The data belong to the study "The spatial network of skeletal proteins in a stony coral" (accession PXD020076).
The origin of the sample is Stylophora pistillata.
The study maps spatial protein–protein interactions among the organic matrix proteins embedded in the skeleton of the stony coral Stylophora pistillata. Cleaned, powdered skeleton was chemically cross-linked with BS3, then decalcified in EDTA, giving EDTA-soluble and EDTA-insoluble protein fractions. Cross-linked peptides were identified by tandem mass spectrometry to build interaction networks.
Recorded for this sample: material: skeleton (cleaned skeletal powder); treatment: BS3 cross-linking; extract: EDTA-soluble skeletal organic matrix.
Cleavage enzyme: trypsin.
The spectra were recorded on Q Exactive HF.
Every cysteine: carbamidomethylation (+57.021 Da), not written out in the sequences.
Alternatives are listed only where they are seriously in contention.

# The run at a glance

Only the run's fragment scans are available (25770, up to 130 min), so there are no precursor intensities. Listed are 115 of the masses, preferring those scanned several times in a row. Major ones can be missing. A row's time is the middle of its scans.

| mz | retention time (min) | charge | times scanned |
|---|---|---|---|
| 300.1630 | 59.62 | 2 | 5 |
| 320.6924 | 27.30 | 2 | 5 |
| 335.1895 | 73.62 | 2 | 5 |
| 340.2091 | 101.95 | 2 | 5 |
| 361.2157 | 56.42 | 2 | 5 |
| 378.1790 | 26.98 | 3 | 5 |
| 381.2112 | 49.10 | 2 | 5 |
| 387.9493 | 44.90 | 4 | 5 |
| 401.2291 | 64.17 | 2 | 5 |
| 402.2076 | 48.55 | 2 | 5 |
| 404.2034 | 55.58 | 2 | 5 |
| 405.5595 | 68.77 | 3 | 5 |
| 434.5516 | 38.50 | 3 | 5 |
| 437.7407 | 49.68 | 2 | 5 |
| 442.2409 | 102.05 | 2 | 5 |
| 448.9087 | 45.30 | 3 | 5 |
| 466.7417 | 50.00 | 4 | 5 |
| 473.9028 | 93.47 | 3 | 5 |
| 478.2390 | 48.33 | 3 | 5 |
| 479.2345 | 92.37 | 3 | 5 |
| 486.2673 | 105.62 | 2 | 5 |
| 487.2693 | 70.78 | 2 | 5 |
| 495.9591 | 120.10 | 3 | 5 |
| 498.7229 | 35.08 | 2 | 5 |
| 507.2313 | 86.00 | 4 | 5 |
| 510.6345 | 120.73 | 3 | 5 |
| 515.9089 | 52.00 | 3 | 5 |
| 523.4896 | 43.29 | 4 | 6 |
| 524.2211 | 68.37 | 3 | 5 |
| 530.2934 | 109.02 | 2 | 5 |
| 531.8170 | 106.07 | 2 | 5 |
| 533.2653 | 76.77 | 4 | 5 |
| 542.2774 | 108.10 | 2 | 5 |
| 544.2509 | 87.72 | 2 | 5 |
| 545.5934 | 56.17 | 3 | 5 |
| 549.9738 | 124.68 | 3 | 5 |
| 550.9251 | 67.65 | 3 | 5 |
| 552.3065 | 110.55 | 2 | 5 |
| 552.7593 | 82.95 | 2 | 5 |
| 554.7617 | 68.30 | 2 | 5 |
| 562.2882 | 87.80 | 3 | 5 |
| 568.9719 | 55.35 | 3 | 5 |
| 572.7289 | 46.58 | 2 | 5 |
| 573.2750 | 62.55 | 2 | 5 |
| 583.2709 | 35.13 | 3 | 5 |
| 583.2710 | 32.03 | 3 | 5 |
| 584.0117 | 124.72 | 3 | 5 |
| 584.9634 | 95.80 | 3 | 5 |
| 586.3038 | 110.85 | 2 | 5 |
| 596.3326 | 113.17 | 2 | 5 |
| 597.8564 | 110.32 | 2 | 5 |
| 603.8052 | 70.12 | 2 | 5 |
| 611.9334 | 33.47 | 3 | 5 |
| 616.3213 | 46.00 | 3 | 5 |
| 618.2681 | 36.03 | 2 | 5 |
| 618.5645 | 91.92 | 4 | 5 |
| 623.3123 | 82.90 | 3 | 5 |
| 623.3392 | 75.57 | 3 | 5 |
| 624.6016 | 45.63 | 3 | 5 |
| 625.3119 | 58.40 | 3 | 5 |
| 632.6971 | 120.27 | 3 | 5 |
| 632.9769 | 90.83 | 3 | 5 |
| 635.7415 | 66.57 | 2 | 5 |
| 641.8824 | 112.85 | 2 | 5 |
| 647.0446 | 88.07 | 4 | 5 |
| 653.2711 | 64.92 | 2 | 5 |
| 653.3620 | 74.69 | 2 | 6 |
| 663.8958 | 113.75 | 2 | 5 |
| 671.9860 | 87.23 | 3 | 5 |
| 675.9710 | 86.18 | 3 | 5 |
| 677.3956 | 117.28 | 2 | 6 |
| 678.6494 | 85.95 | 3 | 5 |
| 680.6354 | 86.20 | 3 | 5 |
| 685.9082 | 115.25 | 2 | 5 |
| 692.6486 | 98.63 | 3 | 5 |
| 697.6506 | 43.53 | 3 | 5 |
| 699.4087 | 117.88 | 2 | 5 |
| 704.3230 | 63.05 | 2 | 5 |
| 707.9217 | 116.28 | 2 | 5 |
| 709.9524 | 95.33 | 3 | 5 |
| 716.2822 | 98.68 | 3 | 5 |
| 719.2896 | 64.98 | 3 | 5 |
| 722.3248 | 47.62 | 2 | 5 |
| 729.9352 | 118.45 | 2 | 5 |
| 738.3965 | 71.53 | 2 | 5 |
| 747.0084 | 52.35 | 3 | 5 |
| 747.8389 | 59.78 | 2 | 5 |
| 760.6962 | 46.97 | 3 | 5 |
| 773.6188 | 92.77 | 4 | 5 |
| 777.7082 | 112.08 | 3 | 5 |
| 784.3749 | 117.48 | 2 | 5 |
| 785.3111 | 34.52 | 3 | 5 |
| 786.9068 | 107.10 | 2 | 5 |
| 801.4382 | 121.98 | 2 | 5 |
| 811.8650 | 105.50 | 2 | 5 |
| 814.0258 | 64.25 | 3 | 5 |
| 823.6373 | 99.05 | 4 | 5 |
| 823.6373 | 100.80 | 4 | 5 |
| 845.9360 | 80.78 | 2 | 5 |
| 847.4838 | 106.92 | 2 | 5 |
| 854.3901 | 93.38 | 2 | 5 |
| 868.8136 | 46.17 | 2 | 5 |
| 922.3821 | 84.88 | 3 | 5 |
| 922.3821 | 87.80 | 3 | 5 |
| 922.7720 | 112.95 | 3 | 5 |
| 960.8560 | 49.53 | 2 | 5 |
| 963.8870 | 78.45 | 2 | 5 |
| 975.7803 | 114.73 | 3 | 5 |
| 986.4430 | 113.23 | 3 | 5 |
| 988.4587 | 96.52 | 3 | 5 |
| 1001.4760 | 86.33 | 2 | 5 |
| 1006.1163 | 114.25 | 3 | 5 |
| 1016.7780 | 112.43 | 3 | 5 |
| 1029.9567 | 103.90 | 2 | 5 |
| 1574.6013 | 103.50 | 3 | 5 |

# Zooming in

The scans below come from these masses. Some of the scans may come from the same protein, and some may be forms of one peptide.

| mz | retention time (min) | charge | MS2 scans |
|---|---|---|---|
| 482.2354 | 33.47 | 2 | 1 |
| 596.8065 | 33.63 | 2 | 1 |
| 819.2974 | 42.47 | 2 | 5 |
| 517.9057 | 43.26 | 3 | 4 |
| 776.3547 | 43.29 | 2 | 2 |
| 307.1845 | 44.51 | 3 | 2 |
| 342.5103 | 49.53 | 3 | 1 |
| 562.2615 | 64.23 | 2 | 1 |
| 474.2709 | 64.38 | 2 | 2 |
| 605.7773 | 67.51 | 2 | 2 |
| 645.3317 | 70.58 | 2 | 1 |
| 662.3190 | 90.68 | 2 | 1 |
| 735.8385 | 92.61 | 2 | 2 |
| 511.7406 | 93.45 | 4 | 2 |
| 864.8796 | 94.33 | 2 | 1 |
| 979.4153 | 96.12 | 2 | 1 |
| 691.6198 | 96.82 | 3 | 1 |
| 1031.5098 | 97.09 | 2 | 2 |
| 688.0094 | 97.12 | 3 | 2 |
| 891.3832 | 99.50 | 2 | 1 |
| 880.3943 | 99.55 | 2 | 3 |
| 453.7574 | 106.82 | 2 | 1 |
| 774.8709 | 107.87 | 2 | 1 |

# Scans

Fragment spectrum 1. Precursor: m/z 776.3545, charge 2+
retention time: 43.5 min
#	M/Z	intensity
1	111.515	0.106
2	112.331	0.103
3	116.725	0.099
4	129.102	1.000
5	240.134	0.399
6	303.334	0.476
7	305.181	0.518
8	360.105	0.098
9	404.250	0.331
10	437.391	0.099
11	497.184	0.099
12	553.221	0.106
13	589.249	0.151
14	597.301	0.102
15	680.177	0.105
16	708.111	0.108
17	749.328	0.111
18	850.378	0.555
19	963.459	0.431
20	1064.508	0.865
Assignments: y1-H2O (129.102), y3 (305.181), b3 (360.105), y4 (404.250), b5 (589.249), y7 (749.328), y8 (850.378), y9 (963.459), y10 (1064.508)
ID: DDEKTITDDDVSAK
Est. probability: 99%
Not ruled out: none in contention

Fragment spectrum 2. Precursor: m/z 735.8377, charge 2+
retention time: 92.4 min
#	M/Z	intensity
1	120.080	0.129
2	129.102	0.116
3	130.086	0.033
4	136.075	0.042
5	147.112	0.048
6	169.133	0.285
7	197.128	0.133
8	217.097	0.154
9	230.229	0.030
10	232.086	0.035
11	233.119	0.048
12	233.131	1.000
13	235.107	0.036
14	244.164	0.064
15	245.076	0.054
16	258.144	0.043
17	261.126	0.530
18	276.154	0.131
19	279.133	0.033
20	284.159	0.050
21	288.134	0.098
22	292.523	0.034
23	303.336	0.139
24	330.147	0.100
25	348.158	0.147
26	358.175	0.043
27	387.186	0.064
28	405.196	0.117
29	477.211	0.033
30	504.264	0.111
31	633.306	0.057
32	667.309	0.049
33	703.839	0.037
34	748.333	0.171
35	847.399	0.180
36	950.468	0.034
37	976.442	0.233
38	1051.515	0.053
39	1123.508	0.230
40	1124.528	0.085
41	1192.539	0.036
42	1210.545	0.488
Assignments: imm F (120.080), y1-H2O (129.102), y1-NH3 (130.086), y1 (147.112), b2-CH4SO (197.128), SF-H2O internal (217.097), a2 (233.131), SF internal (235.107), DE internal (245.076), y2-H2O (258.144), b2 (261.126), y2 (276.154), b3-CH4SO (284.159), b3-H2O (330.147), b3 (348.158), y3-H2O (387.186), y3 (405.196), b4-H2O (477.211), y4 (504.264), y5 (633.306), parent-CH4SO^2+ (703.839), y6 (748.333), y7 (847.399), y8 (976.442), y9 (1123.508), y10-H2O (1192.539), y10 (1210.545)
ID: M(ox)LSFEVDEVEEK
Est. probability: 99%
Not ruled out: none in contention

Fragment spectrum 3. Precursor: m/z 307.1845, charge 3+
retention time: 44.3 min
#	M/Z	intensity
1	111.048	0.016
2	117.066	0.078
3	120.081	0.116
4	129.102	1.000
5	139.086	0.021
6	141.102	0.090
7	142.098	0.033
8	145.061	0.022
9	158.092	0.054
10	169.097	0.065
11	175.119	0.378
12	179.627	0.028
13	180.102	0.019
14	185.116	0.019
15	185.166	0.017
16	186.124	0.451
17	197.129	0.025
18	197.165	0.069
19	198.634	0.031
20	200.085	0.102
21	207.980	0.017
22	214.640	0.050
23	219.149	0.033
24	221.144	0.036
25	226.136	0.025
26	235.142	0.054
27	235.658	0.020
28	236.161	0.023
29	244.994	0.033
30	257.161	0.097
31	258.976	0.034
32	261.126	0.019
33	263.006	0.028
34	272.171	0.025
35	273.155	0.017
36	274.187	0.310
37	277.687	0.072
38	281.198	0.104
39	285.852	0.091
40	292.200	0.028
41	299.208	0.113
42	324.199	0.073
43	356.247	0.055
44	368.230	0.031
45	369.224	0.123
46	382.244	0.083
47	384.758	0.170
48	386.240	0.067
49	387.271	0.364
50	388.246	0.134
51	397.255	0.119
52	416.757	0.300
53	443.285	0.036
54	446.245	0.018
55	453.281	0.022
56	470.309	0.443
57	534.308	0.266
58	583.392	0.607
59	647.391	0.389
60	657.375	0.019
Assignments: a2 (117.066), b2 (145.061), y1-NH3 (158.092), y1 (175.119), y2-NH3 (257.161), b3 (273.155), y2 (274.187), parent-CH4SO^3+ (285.852), y5-CH4SO^2+ (292.200), GKI internal (299.208), y5^2+ (324.199), y6-CH4SO^2+ (356.247), b4-H2O (368.230), y7-CH4SO^2+ (384.758), b4 (386.240), y3 (387.271), y6^2+ (388.246), y7^2+ (416.757), GKIM(ox) internal (446.245), y4-CH4SO (470.309), y4 (534.308), y5-CH4SO (583.392), y5 (647.391)
ID: SGKIM(ox)IVR
Est. probability: 99%
Not ruled out: none in contention

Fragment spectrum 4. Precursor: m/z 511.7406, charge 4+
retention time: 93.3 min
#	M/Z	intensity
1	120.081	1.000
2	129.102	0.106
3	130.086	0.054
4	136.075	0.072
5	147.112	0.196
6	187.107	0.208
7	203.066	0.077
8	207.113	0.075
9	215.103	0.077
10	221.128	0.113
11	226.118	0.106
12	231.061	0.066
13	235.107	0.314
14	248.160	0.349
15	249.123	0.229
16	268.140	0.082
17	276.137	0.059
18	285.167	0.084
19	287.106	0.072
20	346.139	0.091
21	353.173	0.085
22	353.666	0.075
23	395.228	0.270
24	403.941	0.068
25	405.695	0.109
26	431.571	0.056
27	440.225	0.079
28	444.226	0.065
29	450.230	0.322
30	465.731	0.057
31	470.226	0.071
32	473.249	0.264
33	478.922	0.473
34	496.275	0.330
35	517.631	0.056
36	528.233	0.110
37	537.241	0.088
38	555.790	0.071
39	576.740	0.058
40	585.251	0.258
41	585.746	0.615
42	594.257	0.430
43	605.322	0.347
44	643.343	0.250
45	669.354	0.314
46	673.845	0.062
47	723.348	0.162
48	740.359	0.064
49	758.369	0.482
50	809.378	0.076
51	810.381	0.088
Assignments: imm F (120.081), y1-H2O (129.102), y1-NH3 (130.086), y1 (147.112), SV internal (187.107), DS internal (203.066), SF-CO internal (207.113), VD internal (215.103), FT-CO internal (221.128), DD internal (231.061), SF internal (235.107), y2 (248.160), FT internal (249.123), b2-NH3 (268.140), b2 (285.167), b6-H2O^2+ (353.173), b6-NH3^2+ (353.666), y3 (395.228), b7^2+ (405.695), b8-H2O^2+ (470.226), y4 (496.275), b9-NH3^2+ (528.233), b10-H2O^2+ (585.251), b10-NH3^2+ (585.746), b10^2+ (594.257), y5 (643.343), b6 (723.348), y6-H2O (740.359), y6 (758.369), b7 (810.381)
ID: QRHSVDSFDDVDFTFTK
Est. probability: 99%
Not ruled out: none in contention

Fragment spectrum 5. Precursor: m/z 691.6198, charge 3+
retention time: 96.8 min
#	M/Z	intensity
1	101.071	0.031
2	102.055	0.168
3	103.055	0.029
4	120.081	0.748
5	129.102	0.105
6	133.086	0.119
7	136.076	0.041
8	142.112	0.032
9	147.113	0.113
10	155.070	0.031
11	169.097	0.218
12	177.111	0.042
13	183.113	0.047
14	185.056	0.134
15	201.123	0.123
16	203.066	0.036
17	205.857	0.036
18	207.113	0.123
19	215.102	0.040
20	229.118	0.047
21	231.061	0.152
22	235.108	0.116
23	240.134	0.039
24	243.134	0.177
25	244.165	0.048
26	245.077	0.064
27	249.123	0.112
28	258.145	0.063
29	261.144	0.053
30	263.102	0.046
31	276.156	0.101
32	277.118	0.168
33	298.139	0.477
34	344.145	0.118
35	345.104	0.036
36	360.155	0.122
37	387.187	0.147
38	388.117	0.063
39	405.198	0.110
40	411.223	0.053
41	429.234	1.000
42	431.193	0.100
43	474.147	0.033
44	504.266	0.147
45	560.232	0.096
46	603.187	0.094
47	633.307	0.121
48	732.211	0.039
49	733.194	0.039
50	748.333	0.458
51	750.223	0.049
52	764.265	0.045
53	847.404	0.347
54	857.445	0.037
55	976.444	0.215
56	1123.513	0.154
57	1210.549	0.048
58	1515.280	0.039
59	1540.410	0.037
Against scan 2, the neutral mass is about 602.18 Da heavier. The peaks in common include scan 2's y3, y4, y5, y6, y7, y8, y9 and y10.
Assignments: imm E (102.055), imm F (120.081), y1-H2O (129.102), y1 (147.113), LS-H2O internal (183.113), LS internal (201.123), a2 (203.066), SF-CO internal (207.113), VD internal (215.102), EV internal (229.118), b2 (231.061), SF internal (235.108), DE internal (245.077), FE-CO internal (249.123), y2-H2O (258.145), y2 (276.156), FE internal (277.118), EVD internal (344.145), b3 (345.104), y3-H2O (387.187), y3 (405.198), b4 (474.147), y4 (504.266), b5 (603.187), y5 (633.307), b6-H2O (732.211), b6-NH3 (733.194), y6 (748.333), b6 (750.223), y7 (847.404), y8 (976.444), y9 (1123.513), y10 (1210.549)
ID: DDNEEM(ox)LSFEVDEVEEK
Est. probability: 99%
Not ruled out: none in contention

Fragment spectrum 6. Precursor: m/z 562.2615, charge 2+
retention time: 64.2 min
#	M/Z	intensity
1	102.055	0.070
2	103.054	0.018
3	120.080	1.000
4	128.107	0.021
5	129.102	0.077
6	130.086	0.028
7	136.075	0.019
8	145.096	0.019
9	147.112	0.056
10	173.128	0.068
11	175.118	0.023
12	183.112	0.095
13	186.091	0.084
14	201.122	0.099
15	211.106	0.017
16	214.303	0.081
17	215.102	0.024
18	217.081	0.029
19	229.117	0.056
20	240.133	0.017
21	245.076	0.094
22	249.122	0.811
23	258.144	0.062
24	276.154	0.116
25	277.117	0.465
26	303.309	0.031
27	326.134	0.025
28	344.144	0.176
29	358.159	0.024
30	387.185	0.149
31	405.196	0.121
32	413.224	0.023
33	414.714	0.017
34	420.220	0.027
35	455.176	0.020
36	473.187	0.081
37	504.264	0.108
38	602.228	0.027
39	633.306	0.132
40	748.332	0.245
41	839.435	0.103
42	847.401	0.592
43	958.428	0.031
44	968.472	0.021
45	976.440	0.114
Relative to scan 2, this peptide measures about 347.15 Da lighter. Shared peaks include that scan's y1, y2, y3, y4, y5, y6, y7 and y8.
Assignments: imm E (102.055), imm F (120.080), y1-H2O (129.102), y1-NH3 (130.086), y1 (147.112), EV-CO internal (201.122), EV-H2O internal (211.106), VD internal (215.102), DE-CO internal (217.081), EV internal (229.117), DE internal (245.076), a2 (249.122), y2-H2O (258.144), y2 (276.154), b2 (277.117), EVD-H2O internal (326.134), EVD internal (344.144), EVE internal (358.159), y3-H2O (387.185), y3 (405.196), EVDE internal (473.187), y4 (504.264), y5 (633.306), y6 (748.332), y7 (847.401), y8-H2O (958.428), y8 (976.440)
ID: FEVDEVEEK
Est. probability: 99%
Not ruled out: none in contention

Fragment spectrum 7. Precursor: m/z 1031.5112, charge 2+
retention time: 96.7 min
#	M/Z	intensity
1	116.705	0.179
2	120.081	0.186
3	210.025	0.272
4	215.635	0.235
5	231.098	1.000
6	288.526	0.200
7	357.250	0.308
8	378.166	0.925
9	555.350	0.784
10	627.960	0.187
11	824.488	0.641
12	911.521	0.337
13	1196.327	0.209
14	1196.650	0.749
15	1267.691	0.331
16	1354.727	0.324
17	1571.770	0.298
Assignments: imm F (120.081), b2 (231.098), y3 (357.250), b3 (378.166), y5 (555.350), y8 (824.488), y9 (911.521), y12 (1196.650), y13 (1267.691), y14 (1354.727), y16 (1571.770)
ID: TEFLGCSAGEVSPTAPTPLK
Est. probability: 99%
Not ruled out: none in contention

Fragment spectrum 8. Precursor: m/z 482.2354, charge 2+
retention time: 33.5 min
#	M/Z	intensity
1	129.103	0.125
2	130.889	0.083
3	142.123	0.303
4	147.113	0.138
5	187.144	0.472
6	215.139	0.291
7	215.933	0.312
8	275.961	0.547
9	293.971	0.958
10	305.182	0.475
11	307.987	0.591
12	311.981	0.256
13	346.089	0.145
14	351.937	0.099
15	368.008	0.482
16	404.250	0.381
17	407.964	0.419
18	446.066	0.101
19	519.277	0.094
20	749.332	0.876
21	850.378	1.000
Relative to scan 1, this peptide measures about 588.24 Da lighter. Recurring here: scan 1's y3, y4, y7 and y8.
Assignments: y1-H2O (129.103), y1 (147.113), a2 (187.144), b2 (215.139), y3 (305.182), DDD internal (346.089), y4 (404.250), y5 (519.277), y7 (749.332), y8 (850.378)
ID: ITDDDVSAK
Est. probability: 99%
Not ruled out: none in contention

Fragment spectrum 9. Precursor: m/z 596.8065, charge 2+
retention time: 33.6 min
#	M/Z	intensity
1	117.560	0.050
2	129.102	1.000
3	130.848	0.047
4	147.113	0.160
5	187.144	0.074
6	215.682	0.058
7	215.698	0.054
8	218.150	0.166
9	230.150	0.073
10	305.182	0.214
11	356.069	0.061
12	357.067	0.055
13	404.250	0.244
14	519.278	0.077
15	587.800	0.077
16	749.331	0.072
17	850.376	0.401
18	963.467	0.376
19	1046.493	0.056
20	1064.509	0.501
Against scan 8, the neutral mass is about 229.14 Da heavier. The peaks in common include that scan's y1, y3, y4, y5, y7 and y8.
Assignments: y1-H2O (129.102), y1 (147.113), y2 (218.150), b2 (230.150), y3 (305.182), y4 (404.250), y5 (519.278), parent-H2O^2+ (587.800), y7 (749.331), y8 (850.376), y9 (963.467), b10 (1046.493), y10 (1064.509)
ID: KTITDDDVSAK
Est. probability: 99%
Not ruled out: none in contention

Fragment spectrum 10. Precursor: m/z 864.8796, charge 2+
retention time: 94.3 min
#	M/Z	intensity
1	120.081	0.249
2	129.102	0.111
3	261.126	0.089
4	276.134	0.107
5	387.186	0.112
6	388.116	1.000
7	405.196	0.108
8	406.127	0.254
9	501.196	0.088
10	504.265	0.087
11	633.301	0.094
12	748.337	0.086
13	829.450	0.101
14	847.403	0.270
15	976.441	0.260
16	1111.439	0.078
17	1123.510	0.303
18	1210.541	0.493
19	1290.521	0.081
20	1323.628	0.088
Compared with scan 2, the neutral mass is about 258.08 Da heavier. Recurring here: scan 2's y3, y4, y5, y6, y7, y8, y9 and y10.
Assignments: imm F (120.081), y1-H2O (129.102), M(ox)L internal (261.126), y3-H2O (387.186), b3-H2O (388.116), y3 (405.196), b3 (406.127), b4-H2O (501.196), y4 (504.265), y5 (633.301), y6 (748.337), y7 (847.403), y8 (976.441), y9 (1123.510), y10 (1210.541), y11 (1323.628)
ID: EEM(ox)LSFEVDEVEEK
Est. probability: 99%
Not ruled out: none in contention

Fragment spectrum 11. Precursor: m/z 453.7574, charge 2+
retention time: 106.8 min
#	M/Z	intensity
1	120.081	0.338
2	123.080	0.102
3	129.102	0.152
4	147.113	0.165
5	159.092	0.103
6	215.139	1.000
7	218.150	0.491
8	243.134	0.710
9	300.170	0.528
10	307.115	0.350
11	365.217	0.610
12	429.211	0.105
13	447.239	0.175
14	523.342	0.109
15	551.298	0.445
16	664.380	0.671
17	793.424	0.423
Assignments: imm F (120.081), y1-H2O (129.102), y1 (147.113), imm W (159.092), a2 (215.139), y2 (218.150), b2 (243.134), LW internal (300.170), y3 (365.217), ELW internal (429.211), LWF internal (447.239), y4 (551.298), y5 (664.380), y6 (793.424)
ID: LELWFAK
Est. probability: 98%
Not ruled out: none in contention

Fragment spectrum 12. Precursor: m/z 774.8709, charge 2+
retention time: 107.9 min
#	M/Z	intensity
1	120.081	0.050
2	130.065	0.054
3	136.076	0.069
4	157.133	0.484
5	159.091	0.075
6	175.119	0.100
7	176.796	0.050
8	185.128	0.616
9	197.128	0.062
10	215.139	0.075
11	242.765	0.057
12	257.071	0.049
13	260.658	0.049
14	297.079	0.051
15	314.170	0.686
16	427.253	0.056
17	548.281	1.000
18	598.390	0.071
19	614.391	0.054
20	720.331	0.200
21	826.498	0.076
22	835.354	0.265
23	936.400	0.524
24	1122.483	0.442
Assignments: imm F (120.081), a2 (157.133), imm W (159.091), y1 (175.119), b2 (185.128), b3 (314.170), b4 (427.253), y4 (548.281), y6 (720.331), y7 (835.354), y8 (936.400), y9 (1122.483)
ID: ALEIWTN(deam)GDPFER
Est. probability: 99%
Not ruled out: none in contention

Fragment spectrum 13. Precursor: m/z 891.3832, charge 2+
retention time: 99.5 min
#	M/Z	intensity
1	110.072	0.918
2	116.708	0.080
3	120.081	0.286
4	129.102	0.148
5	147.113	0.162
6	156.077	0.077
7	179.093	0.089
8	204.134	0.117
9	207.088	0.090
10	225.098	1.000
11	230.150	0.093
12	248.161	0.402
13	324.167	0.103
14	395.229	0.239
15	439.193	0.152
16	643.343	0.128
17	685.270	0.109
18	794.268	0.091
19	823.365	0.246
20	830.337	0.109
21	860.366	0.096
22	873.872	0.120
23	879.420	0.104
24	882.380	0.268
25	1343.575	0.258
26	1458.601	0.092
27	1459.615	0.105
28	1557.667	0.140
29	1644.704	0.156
Compared with scan 4, this peptide measures about 262.18 Da lighter. Recurring here: scan 4's y1, y2, y3 and y5.
Assignments: imm H (110.072), imm F (120.081), y1-H2O (129.102), y1 (147.113), b2-H2O (207.088), b2 (225.098), y2-H2O (230.150), y2 (248.161), b3 (324.167), y3 (395.229), b4 (439.193), y5 (643.343), b12-H2O^2+ (685.270), y7 (879.420), parent-H2O^2+ (882.380), y11 (1343.575), y12 (1458.601), y12 iso1 (1459.615), y13 (1557.667), y14 (1644.704)
ID: HSVDSFDDVDFTFTK plus a sodium ion in place of a proton (+21.982 Da), site not determined
Est. probability: 90%
Not ruled out: none in contention

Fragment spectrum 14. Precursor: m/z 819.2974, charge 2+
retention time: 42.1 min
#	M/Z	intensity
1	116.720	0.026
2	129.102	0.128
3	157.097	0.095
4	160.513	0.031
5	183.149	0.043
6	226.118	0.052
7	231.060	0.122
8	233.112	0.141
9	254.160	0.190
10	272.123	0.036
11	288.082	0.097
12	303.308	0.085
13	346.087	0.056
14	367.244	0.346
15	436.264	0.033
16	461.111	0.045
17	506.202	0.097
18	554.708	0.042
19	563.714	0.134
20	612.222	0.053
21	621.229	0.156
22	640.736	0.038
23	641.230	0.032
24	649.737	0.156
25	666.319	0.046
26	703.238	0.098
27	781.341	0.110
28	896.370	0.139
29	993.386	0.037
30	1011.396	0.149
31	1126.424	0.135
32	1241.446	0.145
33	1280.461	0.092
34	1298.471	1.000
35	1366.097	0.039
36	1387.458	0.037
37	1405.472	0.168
Assignments: no assignments
ID: no reliable match

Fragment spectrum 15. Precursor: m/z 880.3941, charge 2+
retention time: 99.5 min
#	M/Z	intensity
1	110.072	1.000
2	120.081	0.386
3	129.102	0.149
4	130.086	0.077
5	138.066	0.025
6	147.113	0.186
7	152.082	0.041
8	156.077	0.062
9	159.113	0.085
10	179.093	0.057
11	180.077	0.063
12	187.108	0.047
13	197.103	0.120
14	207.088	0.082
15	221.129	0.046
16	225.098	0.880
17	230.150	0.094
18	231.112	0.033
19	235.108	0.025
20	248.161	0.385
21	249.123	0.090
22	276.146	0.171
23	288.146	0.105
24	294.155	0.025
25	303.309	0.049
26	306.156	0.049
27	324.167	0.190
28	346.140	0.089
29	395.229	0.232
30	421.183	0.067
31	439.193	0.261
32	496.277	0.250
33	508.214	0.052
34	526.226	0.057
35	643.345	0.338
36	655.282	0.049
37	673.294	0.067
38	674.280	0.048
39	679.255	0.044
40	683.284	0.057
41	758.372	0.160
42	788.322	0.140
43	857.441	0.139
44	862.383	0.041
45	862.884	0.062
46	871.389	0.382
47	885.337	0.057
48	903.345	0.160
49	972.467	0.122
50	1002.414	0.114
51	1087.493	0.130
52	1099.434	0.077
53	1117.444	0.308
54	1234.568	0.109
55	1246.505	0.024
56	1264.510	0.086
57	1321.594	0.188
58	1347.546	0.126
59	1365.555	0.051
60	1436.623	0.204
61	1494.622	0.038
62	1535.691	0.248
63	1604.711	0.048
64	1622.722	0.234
Against scan 13, this peptide measures about 21.98 Da lighter. The peaks in common include scan 13's b2, b3, b4, y1, y2, y3 and y5. Moved by the same mass: scan 13's y7 to 857.441, y11 to 1321.594, y12 to 1436.623, y13 to 1535.691, y14 to 1622.722.
Assignments: imm H (110.072), imm F (120.081), y1-H2O (129.102), y1-NH3 (130.086), y1 (147.113), SV-CO internal (159.113), SV internal (187.108), a2 (197.103), b2-H2O (207.088), FT-CO internal (221.129), b2 (225.098), y2-H2O (230.150), FT-H2O internal (231.112), SF internal (235.108), y2 (248.161), FT internal (249.123), b3-H2O (306.156), b3 (324.167), y3 (395.229), b4-H2O (421.183), b4 (439.193), y4 (496.277), b5-H2O (508.214), b5 (526.226), y5 (643.345), b6-H2O (655.282), b6 (673.294), b12-H2O^2+ (674.280), b12^2+ (683.284), y6 (758.372), b7 (788.322), y7 (857.441), parent-H2O^2+ (871.389), b8-H2O (885.337), b8 (903.345), y8 (972.467), b9 (1002.414), y9 (1087.493), b10-H2O (1099.434), b10 (1117.444), y10 (1234.568), b11-H2O (1246.505), b11 (1264.510), y11 (1321.594), b12-H2O (1347.546), b12 (1365.555), y12 (1436.623), b13-H2O (1494.622), y13 (1535.691), y14-H2O (1604.711), y14 (1622.722)
ID: HSVDSFDDVDFTFTK
Est. probability: 99%
Not ruled out: none in contention

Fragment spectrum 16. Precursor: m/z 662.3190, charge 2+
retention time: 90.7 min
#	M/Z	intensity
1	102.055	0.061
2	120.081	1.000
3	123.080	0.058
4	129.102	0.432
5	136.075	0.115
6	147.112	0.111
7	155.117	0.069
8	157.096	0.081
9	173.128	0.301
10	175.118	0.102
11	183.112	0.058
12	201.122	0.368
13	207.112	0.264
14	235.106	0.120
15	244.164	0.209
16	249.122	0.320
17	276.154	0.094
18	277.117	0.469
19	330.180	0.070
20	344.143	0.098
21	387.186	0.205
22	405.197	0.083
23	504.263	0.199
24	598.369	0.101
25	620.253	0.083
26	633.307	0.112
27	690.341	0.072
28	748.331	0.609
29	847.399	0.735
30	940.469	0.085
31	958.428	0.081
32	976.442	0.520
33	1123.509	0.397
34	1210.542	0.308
Relative to scan 6, the neutral mass is about 200.12 Da heavier. The peaks in common include scan 6's y1, y2, y3, y4, y5, y6, y7 and y8.
Assignments: imm E (102.055), imm F (120.081), y1-H2O (129.102), y1 (147.112), a2 (173.128), b2-H2O (183.112), b2 (201.122), SF-CO internal (207.112), SF internal (235.106), FE-CO internal (249.122), y2 (276.154), FE internal (277.117), b3-H2O (330.180), EVD internal (344.143), y3-H2O (387.186), y3 (405.197), y4 (504.263), y5 (633.307), y6 (748.331), y7 (847.399), y8-H2O (958.428), y8 (976.442), y9 (1123.509), y10 (1210.542)
ID: LSFEVDEVEEK
Est. probability: 99%
Not ruled out: none in contention

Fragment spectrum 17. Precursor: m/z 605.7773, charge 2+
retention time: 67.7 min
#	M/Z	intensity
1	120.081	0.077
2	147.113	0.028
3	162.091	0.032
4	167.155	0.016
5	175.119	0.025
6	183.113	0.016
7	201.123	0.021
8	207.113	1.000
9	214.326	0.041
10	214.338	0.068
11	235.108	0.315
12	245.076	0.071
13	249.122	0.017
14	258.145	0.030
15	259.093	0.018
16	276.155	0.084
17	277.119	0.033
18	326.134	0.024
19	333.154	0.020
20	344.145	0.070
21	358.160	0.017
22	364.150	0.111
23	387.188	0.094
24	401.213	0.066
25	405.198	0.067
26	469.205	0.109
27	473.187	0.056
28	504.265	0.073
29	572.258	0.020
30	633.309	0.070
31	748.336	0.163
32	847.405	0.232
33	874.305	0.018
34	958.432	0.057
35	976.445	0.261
Compared with scan 6, this peptide measures about 87.03 Da heavier. Shared peaks include scan 6's y1, y2, y3, y4, y5, y6, y7 and y8. Shifted by that mass: that scan's b2 to 364.150 (b3 here).
Assignments: imm F (120.081), y1 (147.113), a2 (207.113), b2 (235.108), DE internal (245.076), FE-CO internal (249.122), y2-H2O (258.145), EE internal (259.093), y2 (276.155), FE internal (277.119), EVD-H2O internal (326.134), EVD internal (344.145), EVE internal (358.160), b3 (364.150), y3-H2O (387.188), y3 (405.198), EVDE internal (473.187), y4 (504.265), y5 (633.309), y6 (748.336), y7 (847.405), y8-H2O (958.432), y8 (976.445)
ID: SFEVDEVEEK
Est. probability: 99%
Not ruled out: none in contention

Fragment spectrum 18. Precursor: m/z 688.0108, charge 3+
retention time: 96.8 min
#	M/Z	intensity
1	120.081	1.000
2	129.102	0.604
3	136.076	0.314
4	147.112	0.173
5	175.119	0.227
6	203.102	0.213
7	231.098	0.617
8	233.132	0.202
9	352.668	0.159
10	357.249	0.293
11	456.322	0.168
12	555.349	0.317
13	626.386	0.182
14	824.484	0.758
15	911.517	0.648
Same neutral mass as scan 7, in a different charge state and at about the same time. Shared peaks include scan 7's b2, y3, y5, y8 and y9.
Assignments: imm F (120.081), y1-H2O (129.102), y1 (147.112), a2 (203.102), b2 (231.098), y3 (357.249), y5 (555.349), y6 (626.386), y8 (824.484), y9 (911.517)
ID: TEFLGCSAGEVSPTAPTPLK
Est. probability: 90%
Not ruled out: none in contention

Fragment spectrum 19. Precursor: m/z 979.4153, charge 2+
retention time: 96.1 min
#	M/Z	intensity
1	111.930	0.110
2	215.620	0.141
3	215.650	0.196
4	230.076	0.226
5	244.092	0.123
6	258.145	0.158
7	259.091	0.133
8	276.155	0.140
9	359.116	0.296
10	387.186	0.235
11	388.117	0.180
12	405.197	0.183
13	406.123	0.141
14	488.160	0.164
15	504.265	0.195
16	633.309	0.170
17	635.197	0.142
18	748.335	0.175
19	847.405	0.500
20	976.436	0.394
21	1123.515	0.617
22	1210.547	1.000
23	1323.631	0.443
Compared with scan 5, the neutral mass is about 115.02 Da lighter. Shared peaks include scan 5's y3, y4, y5, y6, y7, y8, y9 and y10. Shifted by that mass: scan 5's b3 to 230.076 (b2 here), b4 to 359.116 (b3 here), b5 to 488.160 (b4 here), b6 to 635.197 (b5 here).
Assignments: b2 (230.076), NE internal (244.092), y2-H2O (258.145), EE internal (259.091), y2 (276.155), b3 (359.116), y3-H2O (387.186), y3 (405.197), b4 (488.160), y4 (504.265), y5 (633.309), b5 (635.197), y6 (748.335), y7 (847.405), y8 (976.436), y9 (1123.515), y10 (1210.547), y11 (1323.631)
ID: DNEEM(ox)LSFEVDEVEEK
Est. probability: 99%
Not ruled out: none in contention

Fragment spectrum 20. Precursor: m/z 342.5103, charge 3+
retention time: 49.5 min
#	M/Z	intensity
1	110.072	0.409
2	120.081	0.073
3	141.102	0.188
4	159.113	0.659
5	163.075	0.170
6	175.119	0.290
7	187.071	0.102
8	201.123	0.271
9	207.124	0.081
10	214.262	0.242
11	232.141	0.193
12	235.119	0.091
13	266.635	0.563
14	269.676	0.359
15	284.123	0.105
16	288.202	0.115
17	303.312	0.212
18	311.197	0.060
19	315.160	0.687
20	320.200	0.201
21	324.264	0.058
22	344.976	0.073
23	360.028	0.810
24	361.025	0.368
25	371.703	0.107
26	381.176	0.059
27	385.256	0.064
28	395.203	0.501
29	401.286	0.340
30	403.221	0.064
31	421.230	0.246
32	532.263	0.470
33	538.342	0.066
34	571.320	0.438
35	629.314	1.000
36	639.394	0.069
Assignments: imm H (110.072), a2 (141.102), y1 (175.119), AD internal (187.071), PH-CO internal (207.124), y2 (232.141), PH internal (235.119), y4^2+ (266.635), b3 (284.123), y5^2+ (315.160), y6^2+ (371.703), y3 (395.203), y4 (532.263), y5 (629.314)
ID: PADLPHYGR
Est. probability: 99%
Not ruled out: none in contention

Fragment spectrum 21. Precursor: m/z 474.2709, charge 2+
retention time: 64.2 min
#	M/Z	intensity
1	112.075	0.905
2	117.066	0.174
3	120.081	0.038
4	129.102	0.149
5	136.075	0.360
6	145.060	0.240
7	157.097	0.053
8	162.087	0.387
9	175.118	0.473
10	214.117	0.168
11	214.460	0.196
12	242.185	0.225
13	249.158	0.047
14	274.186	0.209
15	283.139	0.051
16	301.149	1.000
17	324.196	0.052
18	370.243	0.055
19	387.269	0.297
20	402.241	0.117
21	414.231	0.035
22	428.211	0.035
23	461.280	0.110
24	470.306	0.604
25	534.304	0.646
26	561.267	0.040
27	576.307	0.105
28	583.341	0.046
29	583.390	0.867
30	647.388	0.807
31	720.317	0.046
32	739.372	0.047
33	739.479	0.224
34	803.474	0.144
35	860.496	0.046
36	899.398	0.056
Relative to scan 3, this peptide measures about 28.00 Da heavier. Shared peaks include scan 3's b2, y1, y2, y3, y4, y5 and y5^2+. Moved by the same mass, divided by the ion's charge: that scan's b3 to 301.149, b4 to 414.231, y6^2+ to 402.241.
Assignments: a2 (117.066), b2 (145.060), y1 (175.118), GK(fo) internal (214.117), y2 (274.186), b3-H2O (283.139), b3 (301.149), y5^2+ (324.196), y3-NH3 (370.243), y3 (387.269), y6^2+ (402.241), b4 (414.231), y4-CH4SO (470.306), y4 (534.304), b5 (561.267), y5-CH4SO (583.390), y5 (647.388), y6-CH4SO (739.479), y6 (803.474), y7 (860.496)
ID: SGK(fo)IM(ox)IVR
Est. probability: 90%
Not ruled out: none in contention

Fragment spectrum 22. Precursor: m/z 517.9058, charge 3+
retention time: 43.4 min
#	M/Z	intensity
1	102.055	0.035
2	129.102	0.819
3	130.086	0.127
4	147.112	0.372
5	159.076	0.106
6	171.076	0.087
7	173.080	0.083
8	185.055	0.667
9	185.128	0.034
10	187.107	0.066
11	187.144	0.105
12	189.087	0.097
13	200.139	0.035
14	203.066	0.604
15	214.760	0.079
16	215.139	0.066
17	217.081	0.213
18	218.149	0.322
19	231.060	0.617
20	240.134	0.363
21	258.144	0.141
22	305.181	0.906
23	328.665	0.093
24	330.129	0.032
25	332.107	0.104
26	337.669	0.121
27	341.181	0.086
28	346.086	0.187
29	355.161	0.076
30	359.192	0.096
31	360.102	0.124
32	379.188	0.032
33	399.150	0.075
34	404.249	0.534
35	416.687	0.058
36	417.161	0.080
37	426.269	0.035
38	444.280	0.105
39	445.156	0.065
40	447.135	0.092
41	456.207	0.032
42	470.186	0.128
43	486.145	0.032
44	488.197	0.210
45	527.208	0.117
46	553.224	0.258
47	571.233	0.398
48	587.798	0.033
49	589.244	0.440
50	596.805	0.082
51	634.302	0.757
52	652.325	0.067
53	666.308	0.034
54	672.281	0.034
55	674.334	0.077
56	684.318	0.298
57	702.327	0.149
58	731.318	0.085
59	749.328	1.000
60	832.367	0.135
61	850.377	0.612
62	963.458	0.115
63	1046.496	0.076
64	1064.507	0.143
Same neutral mass as scan 1, in a different charge state and at about the same time. Recurring here: scan 1's b3, b5, y3, y4, y7, y8, y9 and y10.
Assignments: imm E (102.055), y1-H2O (129.102), y1-NH3 (130.086), y1 (147.112), SA internal (159.076), VS internal (187.107), TI-CO internal (187.144), TD-CO internal (189.087), y2-H2O (200.139), a2 (203.066), TI internal (215.139), TD internal (217.081), y2 (218.149), b2 (231.060), EK-H2O internal (240.134), EK internal (258.144), y3 (305.181), DDV internal (330.129), a3 (332.107), EKT-H2O internal (341.181), DDD internal (346.086), EKT internal (359.192), b3 (360.102), y4 (404.249), y8-H2O^2+ (416.687), DDVS internal (417.161), KTIT internal (444.280), DDDV internal (445.156), TDDD internal (447.135), b4-H2O (470.186), b4 (488.197), b5-H2O (571.233), y11-H2O^2+ (587.798), b5 (589.244), y11^2+ (596.805), y6 (634.302), y12-H2O^2+ (652.325), a6 (674.334), b6-H2O (684.318), b6 (702.327), y7-H2O (731.318), y7 (749.328), y8-H2O (832.367), y8 (850.377), y9 (963.458), y10-H2O (1046.496), y10 (1064.507)
ID: DDEKTITDDDVSAK
Est. probability: 99%
Not ruled out: none in contention

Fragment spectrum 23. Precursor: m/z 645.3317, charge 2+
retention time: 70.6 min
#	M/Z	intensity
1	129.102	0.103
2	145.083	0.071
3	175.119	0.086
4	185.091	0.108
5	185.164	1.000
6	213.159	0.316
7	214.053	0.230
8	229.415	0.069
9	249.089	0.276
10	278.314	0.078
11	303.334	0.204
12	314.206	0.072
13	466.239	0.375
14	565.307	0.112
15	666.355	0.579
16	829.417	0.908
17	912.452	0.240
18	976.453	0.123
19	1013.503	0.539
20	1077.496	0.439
Assignments: y1 (175.119), a2 (185.164), b2 (213.159), TM(ox) internal (249.089), b3 (314.206), y3 (466.239), y4 (565.307), y5 (666.355), y6 (829.417), y7-CH4SO (912.452), y7 (976.453), y8-CH4SO (1013.503), y8 (1077.496)
ID: VITM(ox)YTVYQR
Est. probability: 99%
Not ruled out: none in contention

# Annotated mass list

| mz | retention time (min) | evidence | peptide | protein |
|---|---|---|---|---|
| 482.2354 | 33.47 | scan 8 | ITDDDVSAK | Uncharacterized protein (A0A2B4SQ90) |
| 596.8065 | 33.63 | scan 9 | KTITDDDVSAK | Uncharacterized protein (A0A2B4SQ90) |
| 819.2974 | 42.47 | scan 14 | unknown | - |
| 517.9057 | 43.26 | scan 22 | DDEKTITDDDVSAK | Uncharacterized protein (A0A2B4SQ90) |
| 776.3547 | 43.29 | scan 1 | DDEKTITDDDVSAK | Uncharacterized protein (A0A2B4SQ90) |
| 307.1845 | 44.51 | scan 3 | SGKIM(ox)IVR | Uncharacterized protein (A0A2B4SQ90) |
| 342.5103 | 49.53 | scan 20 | PADLPHYGR | ADAM9 |
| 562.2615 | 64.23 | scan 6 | FEVDEVEEK | Uncharacterized protein (A0A2B4SQ90) |
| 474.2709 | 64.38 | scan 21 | SGK(fo)IM(ox)IVR | Uncharacterized protein (A0A2B4SQ90) |
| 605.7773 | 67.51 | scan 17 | SFEVDEVEEK | Uncharacterized protein (A0A2B4SQ90) |
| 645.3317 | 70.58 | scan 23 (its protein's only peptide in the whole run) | VITM(ox)YTVYQR | Ncam1 (rests on one peptide) |
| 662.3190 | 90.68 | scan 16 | LSFEVDEVEEK | Uncharacterized protein (A0A2B4SQ90) |
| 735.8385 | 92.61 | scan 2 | M(ox)LSFEVDEVEEK | Uncharacterized protein (A0A2B4SQ90) |
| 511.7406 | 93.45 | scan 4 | QRHSVDSFDDVDFTFTK | Uncharacterized protein (A0A2B4SQ90) |
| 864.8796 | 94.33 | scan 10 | EEM(ox)LSFEVDEVEEK | Uncharacterized protein (A0A2B4SQ90) |
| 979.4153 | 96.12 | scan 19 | DNEEM(ox)LSFEVDEVEEK | Uncharacterized protein (A0A2B4SQ90) |
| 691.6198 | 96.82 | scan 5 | DDNEEM(ox)LSFEVDEVEEK | Uncharacterized protein (A0A2B4SQ90) |
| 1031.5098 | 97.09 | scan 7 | TEFLGCSAGEVSPTAPTPLK | ADAM9 |
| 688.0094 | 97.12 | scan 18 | TEFLGCSAGEVSPTAPTPLK | ADAM9 |
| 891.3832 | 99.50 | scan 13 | HSVDSFDDVDFTFTK with a sodium ion in place of a proton (+21.982 Da); the site is not settled | Uncharacterized protein (A0A2B4SQ90) |
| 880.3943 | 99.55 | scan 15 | HSVDSFDDVDFTFTK | Uncharacterized protein (A0A2B4SQ90) |
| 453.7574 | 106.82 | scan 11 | LELWFAK | ADAM9 |
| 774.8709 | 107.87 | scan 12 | ALEIWTN(deam)GDPFER | ADAM9 |

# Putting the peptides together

- Scans 1, 2, 3, 4, 5, 6, 8, 9, 10, 13, 15, 16, 17, 19, 21 and 22: 13 peptides of Uncharacterized protein (AWC38_SpisGene4534, A0A2B4SQ90). These scans cover residues 33-46, 51-58, 93-109 and 120-136 of its 363 residues.
- Scans 7, 11, 12, 18 and 20: 4 peptides of Disintegrin and metalloproteinase domain-containing protein 9 (ADAM9, A0A2B4RAW4). These scans cover residues 268-280, 486-505, 626-632 and 658-666 of its 1796 residues.